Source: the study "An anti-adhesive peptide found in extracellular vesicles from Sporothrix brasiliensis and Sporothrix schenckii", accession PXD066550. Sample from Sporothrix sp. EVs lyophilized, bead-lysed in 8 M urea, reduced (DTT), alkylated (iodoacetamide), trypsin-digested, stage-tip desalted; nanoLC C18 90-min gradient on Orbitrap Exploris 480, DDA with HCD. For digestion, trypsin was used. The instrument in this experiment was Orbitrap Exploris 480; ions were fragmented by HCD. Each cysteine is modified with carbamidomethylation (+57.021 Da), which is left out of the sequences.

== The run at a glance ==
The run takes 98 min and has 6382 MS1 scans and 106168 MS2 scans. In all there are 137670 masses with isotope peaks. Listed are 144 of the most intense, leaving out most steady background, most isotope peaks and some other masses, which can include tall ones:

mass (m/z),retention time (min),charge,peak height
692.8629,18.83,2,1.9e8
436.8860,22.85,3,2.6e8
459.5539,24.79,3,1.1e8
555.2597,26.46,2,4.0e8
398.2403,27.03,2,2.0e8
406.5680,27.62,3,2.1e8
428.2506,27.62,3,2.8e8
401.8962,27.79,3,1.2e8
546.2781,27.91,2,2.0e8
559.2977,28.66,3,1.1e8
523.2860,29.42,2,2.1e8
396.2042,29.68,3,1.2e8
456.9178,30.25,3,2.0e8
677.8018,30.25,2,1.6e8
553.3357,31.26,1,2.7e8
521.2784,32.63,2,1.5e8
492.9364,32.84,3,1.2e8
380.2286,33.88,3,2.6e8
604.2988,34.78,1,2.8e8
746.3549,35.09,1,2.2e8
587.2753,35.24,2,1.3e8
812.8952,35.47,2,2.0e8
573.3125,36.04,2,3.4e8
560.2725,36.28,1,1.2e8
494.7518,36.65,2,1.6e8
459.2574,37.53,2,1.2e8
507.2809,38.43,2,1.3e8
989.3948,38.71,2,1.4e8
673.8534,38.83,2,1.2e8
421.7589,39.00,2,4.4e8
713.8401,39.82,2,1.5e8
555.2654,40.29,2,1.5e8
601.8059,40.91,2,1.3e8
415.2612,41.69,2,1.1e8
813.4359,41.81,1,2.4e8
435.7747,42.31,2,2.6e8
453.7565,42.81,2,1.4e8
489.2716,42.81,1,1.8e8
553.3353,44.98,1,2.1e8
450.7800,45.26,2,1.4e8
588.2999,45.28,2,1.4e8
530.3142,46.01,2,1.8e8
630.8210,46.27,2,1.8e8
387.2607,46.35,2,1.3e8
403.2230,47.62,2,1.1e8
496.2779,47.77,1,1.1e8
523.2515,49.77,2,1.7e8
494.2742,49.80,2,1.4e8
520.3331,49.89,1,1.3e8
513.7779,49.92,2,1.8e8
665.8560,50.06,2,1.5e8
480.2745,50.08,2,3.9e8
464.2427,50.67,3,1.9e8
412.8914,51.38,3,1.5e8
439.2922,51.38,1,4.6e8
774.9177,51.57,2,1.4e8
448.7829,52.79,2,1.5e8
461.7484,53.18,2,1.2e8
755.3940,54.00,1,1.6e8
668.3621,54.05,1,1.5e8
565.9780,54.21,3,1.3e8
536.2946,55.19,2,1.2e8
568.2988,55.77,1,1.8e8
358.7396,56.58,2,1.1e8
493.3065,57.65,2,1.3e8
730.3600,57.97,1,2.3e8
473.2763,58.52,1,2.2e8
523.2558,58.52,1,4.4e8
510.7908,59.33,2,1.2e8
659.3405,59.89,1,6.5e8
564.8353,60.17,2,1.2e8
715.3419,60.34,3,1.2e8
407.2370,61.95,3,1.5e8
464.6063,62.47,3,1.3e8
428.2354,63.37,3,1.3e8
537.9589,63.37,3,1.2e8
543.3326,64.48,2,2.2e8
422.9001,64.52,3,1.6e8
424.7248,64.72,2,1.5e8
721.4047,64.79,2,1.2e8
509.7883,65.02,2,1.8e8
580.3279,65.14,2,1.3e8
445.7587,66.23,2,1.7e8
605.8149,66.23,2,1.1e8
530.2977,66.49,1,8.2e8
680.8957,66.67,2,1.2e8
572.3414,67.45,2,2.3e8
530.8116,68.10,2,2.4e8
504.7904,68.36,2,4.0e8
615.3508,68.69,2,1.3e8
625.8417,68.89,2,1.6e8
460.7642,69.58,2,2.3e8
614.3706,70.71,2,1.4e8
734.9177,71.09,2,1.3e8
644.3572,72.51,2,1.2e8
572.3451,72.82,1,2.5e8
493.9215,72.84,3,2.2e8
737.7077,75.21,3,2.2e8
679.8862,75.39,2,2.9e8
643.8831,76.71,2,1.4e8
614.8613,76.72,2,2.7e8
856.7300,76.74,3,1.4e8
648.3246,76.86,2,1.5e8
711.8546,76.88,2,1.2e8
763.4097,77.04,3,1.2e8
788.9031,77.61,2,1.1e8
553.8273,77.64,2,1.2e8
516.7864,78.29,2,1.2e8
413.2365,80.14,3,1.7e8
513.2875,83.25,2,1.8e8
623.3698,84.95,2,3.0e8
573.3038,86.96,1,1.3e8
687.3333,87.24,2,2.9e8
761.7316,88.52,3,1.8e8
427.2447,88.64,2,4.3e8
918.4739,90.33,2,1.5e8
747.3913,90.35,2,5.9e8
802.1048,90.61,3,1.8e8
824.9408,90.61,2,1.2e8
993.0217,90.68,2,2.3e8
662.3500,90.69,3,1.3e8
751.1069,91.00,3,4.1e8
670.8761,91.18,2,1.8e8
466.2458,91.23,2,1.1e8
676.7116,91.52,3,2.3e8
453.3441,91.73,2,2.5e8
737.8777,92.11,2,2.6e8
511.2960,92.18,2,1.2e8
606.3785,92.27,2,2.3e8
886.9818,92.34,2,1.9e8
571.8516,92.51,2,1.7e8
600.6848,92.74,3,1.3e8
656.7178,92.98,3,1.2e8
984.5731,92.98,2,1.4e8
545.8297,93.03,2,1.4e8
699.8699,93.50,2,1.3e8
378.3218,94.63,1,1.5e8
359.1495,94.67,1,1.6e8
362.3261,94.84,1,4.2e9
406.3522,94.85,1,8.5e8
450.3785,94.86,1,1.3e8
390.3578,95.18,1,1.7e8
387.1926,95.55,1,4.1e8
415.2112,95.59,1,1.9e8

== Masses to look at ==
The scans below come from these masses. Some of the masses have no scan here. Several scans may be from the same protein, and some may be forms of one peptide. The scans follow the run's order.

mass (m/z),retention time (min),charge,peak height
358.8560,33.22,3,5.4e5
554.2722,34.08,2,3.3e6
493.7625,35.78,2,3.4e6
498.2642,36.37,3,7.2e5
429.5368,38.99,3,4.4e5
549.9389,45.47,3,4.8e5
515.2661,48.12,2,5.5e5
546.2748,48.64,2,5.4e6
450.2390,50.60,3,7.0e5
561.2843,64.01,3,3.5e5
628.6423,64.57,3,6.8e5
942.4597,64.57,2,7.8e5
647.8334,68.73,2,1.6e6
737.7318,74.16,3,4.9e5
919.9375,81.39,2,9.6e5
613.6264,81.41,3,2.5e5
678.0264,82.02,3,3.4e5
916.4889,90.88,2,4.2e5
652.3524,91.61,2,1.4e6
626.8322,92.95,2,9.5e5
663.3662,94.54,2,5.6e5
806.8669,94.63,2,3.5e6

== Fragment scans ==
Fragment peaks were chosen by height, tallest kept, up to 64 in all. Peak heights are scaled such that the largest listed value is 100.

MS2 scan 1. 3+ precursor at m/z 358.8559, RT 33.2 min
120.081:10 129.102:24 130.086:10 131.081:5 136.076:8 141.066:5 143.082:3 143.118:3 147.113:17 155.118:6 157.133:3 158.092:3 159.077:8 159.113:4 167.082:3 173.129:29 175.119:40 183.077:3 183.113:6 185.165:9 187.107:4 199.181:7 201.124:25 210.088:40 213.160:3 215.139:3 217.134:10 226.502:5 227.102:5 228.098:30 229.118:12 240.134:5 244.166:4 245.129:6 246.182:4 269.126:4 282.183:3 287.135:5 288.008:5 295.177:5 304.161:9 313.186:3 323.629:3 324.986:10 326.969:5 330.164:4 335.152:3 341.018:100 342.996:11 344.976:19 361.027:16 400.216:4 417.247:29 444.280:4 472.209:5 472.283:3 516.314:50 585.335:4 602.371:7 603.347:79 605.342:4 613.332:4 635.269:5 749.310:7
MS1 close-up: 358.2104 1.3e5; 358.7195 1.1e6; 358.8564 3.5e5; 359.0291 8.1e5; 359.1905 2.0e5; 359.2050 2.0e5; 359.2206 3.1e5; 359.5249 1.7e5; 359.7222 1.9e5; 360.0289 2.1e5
Peaks accounted for: y1 +R at 175.119; y2 +C at 335.152; y3 +H at 472.209; y4 +Y at 635.269; y5 +N at 749.310; b2 +VL at 213.160; b5 +LNY at 603.347; y1-NH3 at 158.092; y3-NH3 2+ at 228.098; b5-H2O at 585.335; a2 at 185.165; imm. Y at 136.076
Peptide: VLLNYHCR - 0.99
From: Chromatin-remodeling ATPase INO80 (INO80, A0ABP0C4Z4, Sporothrix eucalyptigena)

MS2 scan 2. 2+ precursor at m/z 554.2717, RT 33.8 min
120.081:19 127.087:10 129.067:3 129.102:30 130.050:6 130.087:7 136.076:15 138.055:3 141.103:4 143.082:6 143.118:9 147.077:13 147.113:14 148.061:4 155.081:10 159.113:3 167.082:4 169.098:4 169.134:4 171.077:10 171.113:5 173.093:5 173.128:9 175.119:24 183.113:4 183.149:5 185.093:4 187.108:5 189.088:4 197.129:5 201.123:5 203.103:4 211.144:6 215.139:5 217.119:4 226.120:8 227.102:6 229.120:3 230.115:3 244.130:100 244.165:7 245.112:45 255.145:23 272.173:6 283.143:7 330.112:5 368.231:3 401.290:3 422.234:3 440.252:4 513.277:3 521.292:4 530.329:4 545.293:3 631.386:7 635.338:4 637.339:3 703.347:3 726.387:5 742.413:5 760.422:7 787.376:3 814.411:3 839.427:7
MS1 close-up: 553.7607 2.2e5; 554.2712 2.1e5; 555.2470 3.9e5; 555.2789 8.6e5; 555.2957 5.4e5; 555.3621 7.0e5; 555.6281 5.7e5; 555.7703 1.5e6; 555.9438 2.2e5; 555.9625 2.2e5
Peaks accounted for: y1 +R at 175.119; y3 +LI at 401.290; y4 +E at 530.329; y5 +T at 631.386; y6 +E at 760.422; y6-H2O at 742.413; b3-H2O at 330.112; a2 at 173.093
Peptide: EAM[Oxidation]ETELIR - 0.90
From: Dynamin-related GTPase protein (DNM1, A0ABP0CWD4, Sporothrix eucalyptigena)

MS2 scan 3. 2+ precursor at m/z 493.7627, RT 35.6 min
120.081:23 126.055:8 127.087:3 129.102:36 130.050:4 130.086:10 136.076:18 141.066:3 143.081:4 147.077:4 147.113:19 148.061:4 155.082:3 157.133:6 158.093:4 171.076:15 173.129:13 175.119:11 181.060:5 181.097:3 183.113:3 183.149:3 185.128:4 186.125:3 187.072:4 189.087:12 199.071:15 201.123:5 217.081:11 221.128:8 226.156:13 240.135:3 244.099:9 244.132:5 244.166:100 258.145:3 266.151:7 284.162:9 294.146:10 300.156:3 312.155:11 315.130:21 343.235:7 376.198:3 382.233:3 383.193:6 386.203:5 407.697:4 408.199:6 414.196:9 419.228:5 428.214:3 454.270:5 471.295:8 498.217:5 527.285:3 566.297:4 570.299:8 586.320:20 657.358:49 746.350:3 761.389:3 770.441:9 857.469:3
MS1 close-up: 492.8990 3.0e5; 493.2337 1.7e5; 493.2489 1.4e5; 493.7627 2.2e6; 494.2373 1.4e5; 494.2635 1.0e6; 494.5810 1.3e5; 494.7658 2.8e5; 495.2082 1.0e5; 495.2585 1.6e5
Peaks accounted for: y1 +K at 147.113; y2 +P at 244.166; y3 +V at 343.235; y4 +Q at 471.295; y5 +D at 586.320; y6 +A at 657.358; y7 +I at 770.441; y8 +S at 857.469; b2 +ES at 217.081; y1-H2O at 129.102; y1-NH3 at 130.086; y2-H2O at 226.156; y4-NH3 at 454.270; b2-H2O at 199.071; b3-H2O at 312.155; b4-H2O at 383.193; b5-H2O at 498.217; a2 at 189.087; int(IA-CO) at 157.133; int(SI-CO) at 173.129; int(SI-H2O) at 183.113; int(IA) at 185.128; int(AD) at 187.072; int(SI) at 201.123; int(IAD) at 300.156; int(ADQ) at 315.130; int(ADQV) at 414.196; int(IADQ) at 428.214
Peptide: ESIADQVPK - 0.99
From: Dynamin-related GTPase protein (DNM1, A0ABP0CWD4, Sporothrix eucalyptigena)

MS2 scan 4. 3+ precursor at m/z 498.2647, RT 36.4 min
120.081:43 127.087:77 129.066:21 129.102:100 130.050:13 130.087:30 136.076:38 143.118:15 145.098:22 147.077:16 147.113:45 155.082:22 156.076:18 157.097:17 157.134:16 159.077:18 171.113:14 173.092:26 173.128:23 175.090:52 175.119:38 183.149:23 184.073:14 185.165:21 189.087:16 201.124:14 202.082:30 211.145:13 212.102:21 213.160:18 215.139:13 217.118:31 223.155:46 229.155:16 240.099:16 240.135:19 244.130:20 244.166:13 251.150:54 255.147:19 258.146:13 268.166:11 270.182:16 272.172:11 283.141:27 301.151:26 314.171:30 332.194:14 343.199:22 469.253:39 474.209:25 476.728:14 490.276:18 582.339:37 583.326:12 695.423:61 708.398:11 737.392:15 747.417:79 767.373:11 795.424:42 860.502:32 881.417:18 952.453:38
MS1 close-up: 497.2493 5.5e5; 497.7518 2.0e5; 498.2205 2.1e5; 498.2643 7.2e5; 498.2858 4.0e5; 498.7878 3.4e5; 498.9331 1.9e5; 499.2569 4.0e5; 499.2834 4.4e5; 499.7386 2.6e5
Peaks accounted for: y1 +R at 175.119; y6 at 767.373; y7 +N at 881.417; y8 +A at 952.453; y8 2+ at 476.728; b2 +AT at 173.092; b2-H2O at 155.082; b3-H2O at 212.102; b8-H2O at 708.398; a2 at 145.098; imm. Y at 136.076
Peptide: ATGVLVANDADYKR - 0.90
From: tRNA (Cytosine-5-)-methyltransferase ncl1 (NCL1, A0ABP0BFH3, Sporothrix eucalyptigena)

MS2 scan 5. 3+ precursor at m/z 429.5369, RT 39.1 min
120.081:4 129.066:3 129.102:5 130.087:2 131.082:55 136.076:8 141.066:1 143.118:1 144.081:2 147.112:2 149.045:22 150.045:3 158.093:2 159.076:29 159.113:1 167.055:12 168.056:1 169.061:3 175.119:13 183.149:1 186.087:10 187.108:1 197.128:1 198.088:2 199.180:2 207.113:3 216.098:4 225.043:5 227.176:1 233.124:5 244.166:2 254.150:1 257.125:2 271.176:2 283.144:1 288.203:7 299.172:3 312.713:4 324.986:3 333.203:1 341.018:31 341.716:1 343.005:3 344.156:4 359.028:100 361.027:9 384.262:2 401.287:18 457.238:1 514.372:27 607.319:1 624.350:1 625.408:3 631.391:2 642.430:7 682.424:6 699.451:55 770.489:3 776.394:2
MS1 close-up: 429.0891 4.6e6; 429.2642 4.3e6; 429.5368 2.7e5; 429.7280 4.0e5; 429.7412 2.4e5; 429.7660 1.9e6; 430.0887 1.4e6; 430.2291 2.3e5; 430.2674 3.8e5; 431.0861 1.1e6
Peaks accounted for: y1 +R at 175.119; y6 at 776.394; y7 2+ +H at 457.238; y1-NH3 at 158.093; imm. F at 120.081
Peptide: VCNHPDLFER - 0.90
From: Chromatin-remodeling ATPase INO80 (INO80, A0ABP0C4Z4, Sporothrix eucalyptigena)
Apparently also in the isolation window: SAGQILLR/2 at m/z 429.26, with b2 at 159.076; b3 at 216.098; y2 at 288.203; b4 at 344.156; y3 at 401.287; y4 at 514.372; y5 at 642.430; y6 at 699.451; y7 at 770.489

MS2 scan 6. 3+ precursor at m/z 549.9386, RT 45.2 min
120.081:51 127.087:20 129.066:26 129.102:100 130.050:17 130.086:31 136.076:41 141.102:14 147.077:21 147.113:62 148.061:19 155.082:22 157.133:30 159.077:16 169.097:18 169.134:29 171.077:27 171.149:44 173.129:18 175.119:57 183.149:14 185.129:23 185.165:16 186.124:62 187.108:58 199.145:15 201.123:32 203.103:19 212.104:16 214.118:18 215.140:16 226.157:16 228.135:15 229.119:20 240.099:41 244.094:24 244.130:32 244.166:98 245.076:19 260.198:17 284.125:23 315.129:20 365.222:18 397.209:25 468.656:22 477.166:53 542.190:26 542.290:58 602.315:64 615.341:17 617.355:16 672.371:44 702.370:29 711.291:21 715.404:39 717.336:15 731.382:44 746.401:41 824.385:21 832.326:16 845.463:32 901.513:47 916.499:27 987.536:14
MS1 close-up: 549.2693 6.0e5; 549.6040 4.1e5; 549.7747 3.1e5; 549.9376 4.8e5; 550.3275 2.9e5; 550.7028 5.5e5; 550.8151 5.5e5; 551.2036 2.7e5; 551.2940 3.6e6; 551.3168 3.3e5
Peaks accounted for: y1 +K at 147.113; y6 at 602.315; y7 +L at 715.404; y9 +SV at 901.513; b8 at 832.326; y1-H2O at 129.102; y1-NH3 at 130.086; y2-NH3 at 201.123
Peptide: EADKEGDSVLSEAPAK via the M+2 peak - 0.85 / other - 0.15
From: Chromatin-remodeling ATPase INO80 (INO80, A0ABP0C4Z4, Sporothrix eucalyptigena)

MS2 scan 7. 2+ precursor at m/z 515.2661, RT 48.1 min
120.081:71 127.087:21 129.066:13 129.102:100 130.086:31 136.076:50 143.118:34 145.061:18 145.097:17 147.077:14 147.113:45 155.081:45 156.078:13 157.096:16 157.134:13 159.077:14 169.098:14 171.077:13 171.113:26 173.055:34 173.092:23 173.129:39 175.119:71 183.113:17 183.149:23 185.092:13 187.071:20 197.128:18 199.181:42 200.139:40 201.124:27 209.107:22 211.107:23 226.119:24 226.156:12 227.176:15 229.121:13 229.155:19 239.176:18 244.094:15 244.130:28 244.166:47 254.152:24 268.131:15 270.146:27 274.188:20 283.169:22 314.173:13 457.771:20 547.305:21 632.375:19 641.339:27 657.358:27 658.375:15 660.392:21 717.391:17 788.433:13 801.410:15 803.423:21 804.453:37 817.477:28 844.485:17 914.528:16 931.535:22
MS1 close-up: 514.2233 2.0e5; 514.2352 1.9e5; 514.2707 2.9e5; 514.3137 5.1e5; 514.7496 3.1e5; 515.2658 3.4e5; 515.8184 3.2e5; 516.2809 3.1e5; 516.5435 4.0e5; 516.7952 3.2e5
Peaks accounted for: y1 +K at 147.113; y2 +P at 244.166; y6 at 657.358; b1 +[Carbamyl]-E at 173.055; y1-H2O at 129.102; y1-NH3 at 130.086; y2-H2O at 226.156; a1 at 145.061
Peptide: [Carbamyl]-ESIADQVPK - 0.35 / other - 0.65
From: Dynamin-related GTPase protein (DNM1, A0ABP0CWD4, Sporothrix eucalyptigena), if the peptide is right

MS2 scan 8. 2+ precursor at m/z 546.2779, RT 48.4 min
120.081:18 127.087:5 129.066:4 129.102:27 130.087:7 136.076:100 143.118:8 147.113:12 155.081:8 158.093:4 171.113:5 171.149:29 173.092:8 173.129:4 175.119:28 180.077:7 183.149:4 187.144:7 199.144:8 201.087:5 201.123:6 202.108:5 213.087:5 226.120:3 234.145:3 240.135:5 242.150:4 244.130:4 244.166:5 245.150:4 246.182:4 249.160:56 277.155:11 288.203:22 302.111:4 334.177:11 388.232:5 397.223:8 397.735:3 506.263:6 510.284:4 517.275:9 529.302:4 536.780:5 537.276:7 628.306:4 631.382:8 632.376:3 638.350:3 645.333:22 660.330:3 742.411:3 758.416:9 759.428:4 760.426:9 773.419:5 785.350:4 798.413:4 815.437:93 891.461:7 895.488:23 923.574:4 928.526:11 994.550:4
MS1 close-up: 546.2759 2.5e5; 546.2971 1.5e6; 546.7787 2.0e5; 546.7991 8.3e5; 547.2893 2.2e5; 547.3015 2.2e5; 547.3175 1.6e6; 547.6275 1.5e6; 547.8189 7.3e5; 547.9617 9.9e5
Against scan 2, the neutral mass is about 15.99 Da lighter. Recurring here: that scan's y1, y5 and y6.
Peaks accounted for: y1 +R at 175.119; y2 +I at 288.203; y5 +TEL at 631.382; y6 +E at 760.426; y7 +M at 891.461; b2 +EA at 201.087; y1-NH3 at 158.093; y6-H2O at 742.411; a2 at 173.092
Peptide: EAMETELIR - 0.90
From: Dynamin-related GTPase protein (DNM1, A0ABP0CWD4, Sporothrix eucalyptigena)

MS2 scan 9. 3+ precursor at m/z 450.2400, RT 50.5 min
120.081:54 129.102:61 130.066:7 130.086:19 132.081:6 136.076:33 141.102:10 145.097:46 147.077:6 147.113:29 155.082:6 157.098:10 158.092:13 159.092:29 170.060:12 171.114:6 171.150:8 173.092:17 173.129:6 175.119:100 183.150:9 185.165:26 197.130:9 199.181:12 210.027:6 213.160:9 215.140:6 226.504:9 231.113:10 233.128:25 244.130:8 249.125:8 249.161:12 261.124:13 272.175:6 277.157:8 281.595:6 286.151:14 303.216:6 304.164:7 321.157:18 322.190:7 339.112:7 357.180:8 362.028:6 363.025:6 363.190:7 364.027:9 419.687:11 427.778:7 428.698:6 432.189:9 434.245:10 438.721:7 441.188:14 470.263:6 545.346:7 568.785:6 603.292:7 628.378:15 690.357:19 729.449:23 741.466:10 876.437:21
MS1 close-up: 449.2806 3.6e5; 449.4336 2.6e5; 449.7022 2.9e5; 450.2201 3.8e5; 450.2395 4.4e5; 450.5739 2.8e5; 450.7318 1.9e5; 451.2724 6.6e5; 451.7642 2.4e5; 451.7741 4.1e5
Peaks accounted for: y1 +K at 147.113; y2 +R at 303.216; y7 at 690.357; y8 +W at 876.437; y8 2+ at 438.721; y10 2+ +PY at 568.785; b2 +VL at 213.160; y1-H2O at 129.102; y1-NH3 at 130.086; a2 at 185.165; imm. Y at 136.076; imm. W at 159.092
Peptide: VLPYWGSAGDRK - 0.90
From: Chromatin-remodeling ATPase INO80 (INO80, A0ABP0C4Z4, Sporothrix eucalyptigena)

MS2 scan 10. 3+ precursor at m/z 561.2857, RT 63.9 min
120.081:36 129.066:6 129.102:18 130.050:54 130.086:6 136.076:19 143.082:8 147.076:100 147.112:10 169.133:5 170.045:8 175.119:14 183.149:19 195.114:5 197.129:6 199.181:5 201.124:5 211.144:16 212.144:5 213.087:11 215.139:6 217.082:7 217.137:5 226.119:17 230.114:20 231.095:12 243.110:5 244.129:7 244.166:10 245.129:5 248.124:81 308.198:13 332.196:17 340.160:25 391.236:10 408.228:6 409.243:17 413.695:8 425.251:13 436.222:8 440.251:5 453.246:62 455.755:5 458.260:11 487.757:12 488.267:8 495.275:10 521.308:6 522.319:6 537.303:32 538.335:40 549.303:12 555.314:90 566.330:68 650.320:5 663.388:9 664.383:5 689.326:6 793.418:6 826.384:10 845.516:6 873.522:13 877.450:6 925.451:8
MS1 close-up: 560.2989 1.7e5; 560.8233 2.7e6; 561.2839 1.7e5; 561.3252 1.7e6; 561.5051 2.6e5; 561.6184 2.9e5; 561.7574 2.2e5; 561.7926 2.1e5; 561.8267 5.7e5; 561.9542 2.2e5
Peaks accounted for: y1 +R at 175.119; y6 at 689.326; y7 +H at 826.384; y7 2+ at 413.695; y8 +V at 925.451; b2 +AA at 143.082
Peptide: AAQLLEMVHQGEEAR - 0.90
From: tRNA (Cytosine-5-)-methyltransferase ncl1 (NCL1, A0ABP0BFH3, Sporothrix eucalyptigena)

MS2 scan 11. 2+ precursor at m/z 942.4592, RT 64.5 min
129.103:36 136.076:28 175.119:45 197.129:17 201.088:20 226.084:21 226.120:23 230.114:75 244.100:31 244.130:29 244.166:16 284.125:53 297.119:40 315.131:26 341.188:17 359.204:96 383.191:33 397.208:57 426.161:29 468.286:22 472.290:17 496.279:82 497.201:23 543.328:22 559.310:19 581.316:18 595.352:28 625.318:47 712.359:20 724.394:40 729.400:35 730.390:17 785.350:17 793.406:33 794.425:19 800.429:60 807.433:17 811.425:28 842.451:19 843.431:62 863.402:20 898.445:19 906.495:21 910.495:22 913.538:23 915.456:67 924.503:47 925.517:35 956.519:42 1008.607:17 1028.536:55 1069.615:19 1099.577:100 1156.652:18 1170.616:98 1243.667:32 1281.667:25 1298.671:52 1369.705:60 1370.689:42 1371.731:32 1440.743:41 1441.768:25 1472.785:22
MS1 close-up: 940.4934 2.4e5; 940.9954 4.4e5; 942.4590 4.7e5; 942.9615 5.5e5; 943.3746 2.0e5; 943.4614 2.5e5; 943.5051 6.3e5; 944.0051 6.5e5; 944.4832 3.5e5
Peaks accounted for: y1 +R at 175.119; y3 +PS at 359.204; y4 +L at 472.290; y5 +A at 543.328; y7 +GE at 729.400; y8 +A at 800.429; y9 +D at 915.456; y10 +L at 1028.536; y11 +A at 1099.577; y12 +A at 1170.616; y13 +Q at 1298.671; y14 +A at 1369.705; y15 +A at 1440.743; b3 +ENA at 315.131; b8 at 785.350; y7-NH3 at 712.359; b2-H2O at 226.084; b3-H2O at 297.119; b4-H2O at 426.161; b5-H2O at 497.201; int(AE) at 201.088
Peptide: ENAEAAQAALDAGEALPSR - 0.99
From: Chromatin-remodeling ATPase INO80 (INO80, A0ABP0C4Z4, Sporothrix eucalyptigena)

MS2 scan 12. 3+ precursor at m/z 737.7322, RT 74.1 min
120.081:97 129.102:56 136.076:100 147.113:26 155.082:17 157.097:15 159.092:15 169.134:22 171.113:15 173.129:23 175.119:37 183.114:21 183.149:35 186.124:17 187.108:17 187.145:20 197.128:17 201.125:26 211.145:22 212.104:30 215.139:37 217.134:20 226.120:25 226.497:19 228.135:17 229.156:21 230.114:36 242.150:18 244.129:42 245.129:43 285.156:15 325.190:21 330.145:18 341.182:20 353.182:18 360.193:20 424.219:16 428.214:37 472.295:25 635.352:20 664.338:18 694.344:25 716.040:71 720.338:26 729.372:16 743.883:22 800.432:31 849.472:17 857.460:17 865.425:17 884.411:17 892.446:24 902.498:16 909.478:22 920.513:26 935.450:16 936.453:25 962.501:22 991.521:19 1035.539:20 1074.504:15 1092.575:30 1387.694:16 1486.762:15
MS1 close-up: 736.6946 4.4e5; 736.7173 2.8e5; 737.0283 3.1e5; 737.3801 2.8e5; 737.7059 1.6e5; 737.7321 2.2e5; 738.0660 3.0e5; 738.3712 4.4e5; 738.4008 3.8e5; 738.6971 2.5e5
Peaks accounted for: y1 +R at 175.119; y4 +PSL at 472.295; y5 +Y at 635.352; y7 +TI at 849.472; y8 +A at 920.513; y9 +D at 1035.539; y12 +TNH at 1387.694; y12 2+ at 694.344; y13 +V at 1486.762; y13 2+ at 743.883; y14 2+ +I at 800.432; b2 +LS at 201.125; b18 2+ at 962.501; y4-NH3 2+ at 228.135; y8-H2O at 902.498; b2-H2O at 183.114; a2 at 173.129; imm. Y at 136.076
Peptide: LSSPNIIVTNHDATIYPSLR - 0.99
From: tRNA (Cytosine-5-)-methyltransferase ncl1 (NCL1, A0ABP0BFH3, Sporothrix eucalyptigena)

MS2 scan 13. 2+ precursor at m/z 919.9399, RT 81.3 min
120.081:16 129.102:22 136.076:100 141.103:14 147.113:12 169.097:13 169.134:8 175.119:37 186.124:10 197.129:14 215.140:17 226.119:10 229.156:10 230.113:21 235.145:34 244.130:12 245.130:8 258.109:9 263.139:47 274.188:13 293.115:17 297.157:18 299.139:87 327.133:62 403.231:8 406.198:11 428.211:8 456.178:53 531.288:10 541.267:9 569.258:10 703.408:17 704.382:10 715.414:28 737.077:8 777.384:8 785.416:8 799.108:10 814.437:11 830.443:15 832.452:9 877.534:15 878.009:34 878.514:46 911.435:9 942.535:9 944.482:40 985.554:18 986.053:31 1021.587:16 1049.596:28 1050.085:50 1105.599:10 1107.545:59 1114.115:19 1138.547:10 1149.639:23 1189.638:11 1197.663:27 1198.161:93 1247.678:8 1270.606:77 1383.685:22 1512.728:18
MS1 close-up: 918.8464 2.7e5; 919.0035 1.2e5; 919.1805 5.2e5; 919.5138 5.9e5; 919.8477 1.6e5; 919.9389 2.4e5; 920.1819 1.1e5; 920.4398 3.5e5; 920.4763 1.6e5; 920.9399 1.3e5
Peaks accounted for: y1 +R at 175.119; y2 +V at 274.188; y3 +E at 403.231; y4 +Q at 531.288; y6 +AL at 715.414; y7 +D at 830.443; y8 +N at 944.482; y9 +Y at 1107.545; y10 +Y at 1270.606; y11 +I at 1383.685; y12 +E at 1512.728; b2 +YY at 327.133; b3 +E at 456.178; b4 +I at 569.258; a2 at 299.139; a4 at 541.267; int(QE-CO) at 230.113; int(QE) at 258.109; int(YE) at 293.115; int(YEI) at 406.198; imm. Y at 136.076
Peptide: YYEIYYNDALQEVR - 0.90
From: Chromatin-remodeling ATPase INO80 (INO80, A0ABP0C4Z4, Sporothrix eucalyptigena)

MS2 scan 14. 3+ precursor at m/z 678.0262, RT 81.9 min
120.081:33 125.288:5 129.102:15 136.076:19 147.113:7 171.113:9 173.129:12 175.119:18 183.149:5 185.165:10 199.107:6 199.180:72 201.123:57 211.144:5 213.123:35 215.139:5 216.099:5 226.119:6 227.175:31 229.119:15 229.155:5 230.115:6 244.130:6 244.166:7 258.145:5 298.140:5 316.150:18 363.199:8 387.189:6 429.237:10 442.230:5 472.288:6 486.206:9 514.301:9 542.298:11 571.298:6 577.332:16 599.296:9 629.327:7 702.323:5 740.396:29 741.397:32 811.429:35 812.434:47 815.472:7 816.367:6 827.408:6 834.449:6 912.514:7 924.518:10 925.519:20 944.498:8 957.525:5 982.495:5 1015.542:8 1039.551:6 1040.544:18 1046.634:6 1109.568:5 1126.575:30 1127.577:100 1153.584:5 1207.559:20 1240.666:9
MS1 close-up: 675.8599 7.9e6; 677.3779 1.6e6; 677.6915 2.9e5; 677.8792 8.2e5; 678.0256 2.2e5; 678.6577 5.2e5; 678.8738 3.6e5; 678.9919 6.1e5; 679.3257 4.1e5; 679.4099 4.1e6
Peaks accounted for: y1 +R at 175.119; y4 +PLE at 514.301; y8 at 957.525; b5 at 542.298; a2 at 185.165; imm. F at 120.081
Peptide: LVPTMFANEASDKLPLER via the M+1 peak - 0.45 / other - 0.55
From: tRNA (Cytosine-5-)-methyltransferase ncl1 (NCL1, A0ABP0BFH3, Sporothrix eucalyptigena), if the peptide is right

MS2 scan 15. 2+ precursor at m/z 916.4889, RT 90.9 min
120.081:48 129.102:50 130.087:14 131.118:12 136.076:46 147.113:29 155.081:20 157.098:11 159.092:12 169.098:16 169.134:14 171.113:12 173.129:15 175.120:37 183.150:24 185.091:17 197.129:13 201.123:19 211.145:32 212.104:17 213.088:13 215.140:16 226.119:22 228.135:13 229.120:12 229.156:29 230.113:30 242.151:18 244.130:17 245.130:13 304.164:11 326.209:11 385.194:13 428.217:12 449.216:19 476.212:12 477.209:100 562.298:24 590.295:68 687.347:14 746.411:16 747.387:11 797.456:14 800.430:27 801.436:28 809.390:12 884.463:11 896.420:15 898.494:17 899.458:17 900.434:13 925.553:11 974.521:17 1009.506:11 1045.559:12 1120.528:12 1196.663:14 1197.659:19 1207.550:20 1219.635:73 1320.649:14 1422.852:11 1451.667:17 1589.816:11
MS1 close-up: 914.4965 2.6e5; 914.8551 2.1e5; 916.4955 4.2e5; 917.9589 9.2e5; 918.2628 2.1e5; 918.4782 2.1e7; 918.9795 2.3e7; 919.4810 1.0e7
Peaks accounted for: y1 +R at 175.120; y2 +E at 304.164; y7 at 809.390; y8 +S at 896.420; y9 +L at 1009.506; y11 +PL at 1219.635; y15 at 1589.816; b2 +IQ at 242.151; imm. Y at 136.076
Peptide: IQAEGLPLLSGYVGEER via the M+1 peak - 0.85 / other - 0.15
From: tRNA (Cytosine-5-)-methyltransferase ncl1 (NCL1, A0ABP0BFH3, Sporothrix eucalyptigena)

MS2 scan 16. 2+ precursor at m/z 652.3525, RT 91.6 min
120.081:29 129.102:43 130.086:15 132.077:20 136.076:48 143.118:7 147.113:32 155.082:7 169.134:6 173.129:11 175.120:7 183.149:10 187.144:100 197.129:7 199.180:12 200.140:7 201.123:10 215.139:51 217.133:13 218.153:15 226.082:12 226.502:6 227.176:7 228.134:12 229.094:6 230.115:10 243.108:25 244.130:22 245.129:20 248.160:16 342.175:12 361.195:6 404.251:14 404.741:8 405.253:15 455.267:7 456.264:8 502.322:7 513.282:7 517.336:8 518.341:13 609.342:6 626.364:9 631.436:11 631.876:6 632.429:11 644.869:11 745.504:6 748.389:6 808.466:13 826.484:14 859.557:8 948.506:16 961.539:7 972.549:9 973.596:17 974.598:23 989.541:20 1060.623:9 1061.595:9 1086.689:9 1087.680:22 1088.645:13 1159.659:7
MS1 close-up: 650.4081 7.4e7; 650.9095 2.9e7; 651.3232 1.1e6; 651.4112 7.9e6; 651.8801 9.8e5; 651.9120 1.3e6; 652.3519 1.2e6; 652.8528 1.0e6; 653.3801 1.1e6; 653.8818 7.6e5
Peaks accounted for: y1 +K at 147.113; y4 +LIE at 502.322; y6 +MD at 748.389; y8 +SI at 948.506; y9 +I at 1061.595; b2 +NQ at 243.108; y1-H2O at 129.102; y1-NH3 at 130.086; b2-NH3 at 226.082
Peptide: NQISIMDLIEK - 0.90
From: Chromatin-remodeling ATPase INO80 (INO80, A0ABP0C4Z4, Sporothrix eucalyptigena)

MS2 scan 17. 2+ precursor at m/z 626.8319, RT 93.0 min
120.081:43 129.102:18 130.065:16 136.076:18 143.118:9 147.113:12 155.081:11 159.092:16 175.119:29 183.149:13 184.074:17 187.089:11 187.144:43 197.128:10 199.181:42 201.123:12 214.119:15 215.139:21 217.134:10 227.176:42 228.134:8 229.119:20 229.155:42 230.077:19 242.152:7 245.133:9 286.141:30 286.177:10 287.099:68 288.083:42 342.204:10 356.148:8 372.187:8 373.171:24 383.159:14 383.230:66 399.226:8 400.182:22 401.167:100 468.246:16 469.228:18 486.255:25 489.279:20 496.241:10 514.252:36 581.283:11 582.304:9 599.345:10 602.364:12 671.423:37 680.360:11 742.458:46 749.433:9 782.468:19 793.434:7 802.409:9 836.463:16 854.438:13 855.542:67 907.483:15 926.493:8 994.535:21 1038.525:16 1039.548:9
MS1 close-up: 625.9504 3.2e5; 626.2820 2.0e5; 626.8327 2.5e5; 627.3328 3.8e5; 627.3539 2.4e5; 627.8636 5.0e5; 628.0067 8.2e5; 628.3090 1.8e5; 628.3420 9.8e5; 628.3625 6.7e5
Peaks accounted for: y1 +R at 175.119; y4 +MQF at 581.283; y5 +V at 680.360; y6 +L at 793.434; y7 +N at 907.483; y8 +M at 1038.525; b2 +TL at 215.139; b2-H2O at 197.128; a2 at 187.144; imm. F at 120.081
Peptide: TLMNLVMQFR - 0.90
From: Chromatin-remodeling ATPase INO80 (INO80, A0ABP0C4Z4, Sporothrix eucalyptigena)

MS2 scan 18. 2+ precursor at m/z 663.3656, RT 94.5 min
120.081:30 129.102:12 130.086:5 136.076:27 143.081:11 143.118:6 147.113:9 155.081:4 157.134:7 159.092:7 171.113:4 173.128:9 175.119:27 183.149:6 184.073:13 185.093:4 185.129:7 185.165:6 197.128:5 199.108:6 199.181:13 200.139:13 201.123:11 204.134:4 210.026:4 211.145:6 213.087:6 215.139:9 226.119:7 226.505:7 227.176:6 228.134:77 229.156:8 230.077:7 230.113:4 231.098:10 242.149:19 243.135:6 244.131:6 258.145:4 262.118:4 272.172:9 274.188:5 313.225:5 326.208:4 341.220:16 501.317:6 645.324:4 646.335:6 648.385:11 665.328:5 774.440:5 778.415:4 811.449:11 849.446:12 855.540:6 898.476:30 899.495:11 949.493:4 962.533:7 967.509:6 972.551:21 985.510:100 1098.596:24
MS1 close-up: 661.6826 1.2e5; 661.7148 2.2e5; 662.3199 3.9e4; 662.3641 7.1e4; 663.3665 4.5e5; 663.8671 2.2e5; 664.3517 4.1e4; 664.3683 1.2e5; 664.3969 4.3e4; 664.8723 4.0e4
Peaks accounted for: y1 +R at 175.119; y2 +V at 274.188; y4 +NI at 501.317; y5 +F at 648.385; y6 +Y at 811.449; y7 +S at 898.476; y8 +S at 985.510; y9 +I at 1098.596; b2 +[Carbamyl]-AL at 228.134; b3 +I at 341.220; y8-H2O at 967.509; a2 at 200.139; a3 at 313.225; int(IS-CO) at 173.128; int(LI-CO) at 199.181; int(IS) at 201.123; int(LI) at 227.176; int(FN) at 262.118; imm. F at 120.081; imm. Y at 136.076
Peptide: [Carbamyl]-ALISSYFNIVR - 0.80 / other - 0.20
From: Dynamin-related GTPase protein (DNM1, A0ABP0CWD4, Sporothrix eucalyptigena), if the peptide is right

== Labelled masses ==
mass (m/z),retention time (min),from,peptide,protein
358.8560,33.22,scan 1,VLLNYHCR,INO80
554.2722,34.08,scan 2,EAM[Oxidation]ETELIR,DNM1
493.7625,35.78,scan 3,ESIADQVPK,DNM1
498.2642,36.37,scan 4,ATGVLVANDADYKR,NCL1
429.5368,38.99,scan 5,VCNHPDLFER,INO80
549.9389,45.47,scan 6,EADKEGDSVLSEAPAK via the M+2 peak,INO80
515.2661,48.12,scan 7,[Carbamyl]-ESIADQVPK (only a guess),"DNM1, if the peptide is right"
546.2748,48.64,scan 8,EAMETELIR,DNM1
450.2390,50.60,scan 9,VLPYWGSAGDRK,INO80
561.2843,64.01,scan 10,AAQLLEMVHQGEEAR,NCL1
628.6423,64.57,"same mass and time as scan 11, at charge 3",ENAEAAQAALDAGEALPSR,INO80
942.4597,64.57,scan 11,ENAEAAQAALDAGEALPSR,INO80
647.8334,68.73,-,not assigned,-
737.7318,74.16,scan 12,LSSPNIIVTNHDATIYPSLR,NCL1
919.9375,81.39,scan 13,YYEIYYNDALQEVR,INO80
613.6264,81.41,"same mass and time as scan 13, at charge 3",YYEIYYNDALQEVR,INO80
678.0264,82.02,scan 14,LVPTMFANEASDKLPLER via the M+1 peak (only a guess),"NCL1, if the peptide is right"
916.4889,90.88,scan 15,IQAEGLPLLSGYVGEER via the M+1 peak,NCL1
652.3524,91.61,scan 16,NQISIMDLIEK,INO80
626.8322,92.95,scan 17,TLMNLVMQFR,INO80
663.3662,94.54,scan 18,[Carbamyl]-ALISSYFNIVR (uncertain),"DNM1, if the peptide is right"
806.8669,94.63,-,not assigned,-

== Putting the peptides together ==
- Scans 1, 5, 6, 9, 11, 13, 16 and 17: 8 peptides of Chromatin-remodeling ATPase INO80 (INO80, A0ABP0C4Z4, Sporothrix eucalyptigena). These scans cover residues 346-361, 482-495, 620-638, 1033-1044, 1106-1113, 1219-1229, 1240-1249 and 1251-1260 of its 1836 residues.
- Scans 2, 3 and 8: 2 peptides of Dynamin-related GTPase protein (DNM1, A0ABP0CWD4, Sporothrix eucalyptigena). These scans cover residues 729-737 and 749-757 of its 820 residues. Scans 7 and 18 may belong here too.
- Scans 4, 10, 12 and 15: 4 peptides of tRNA (Cytosine-5-)-methyltransferase ncl1 (NCL1, A0ABP0BFH3, Sporothrix eucalyptigena). These scans cover residues 184-198, 240-253, 264-283 and 721-737 of its 895 residues. Scan 14 may belong here too.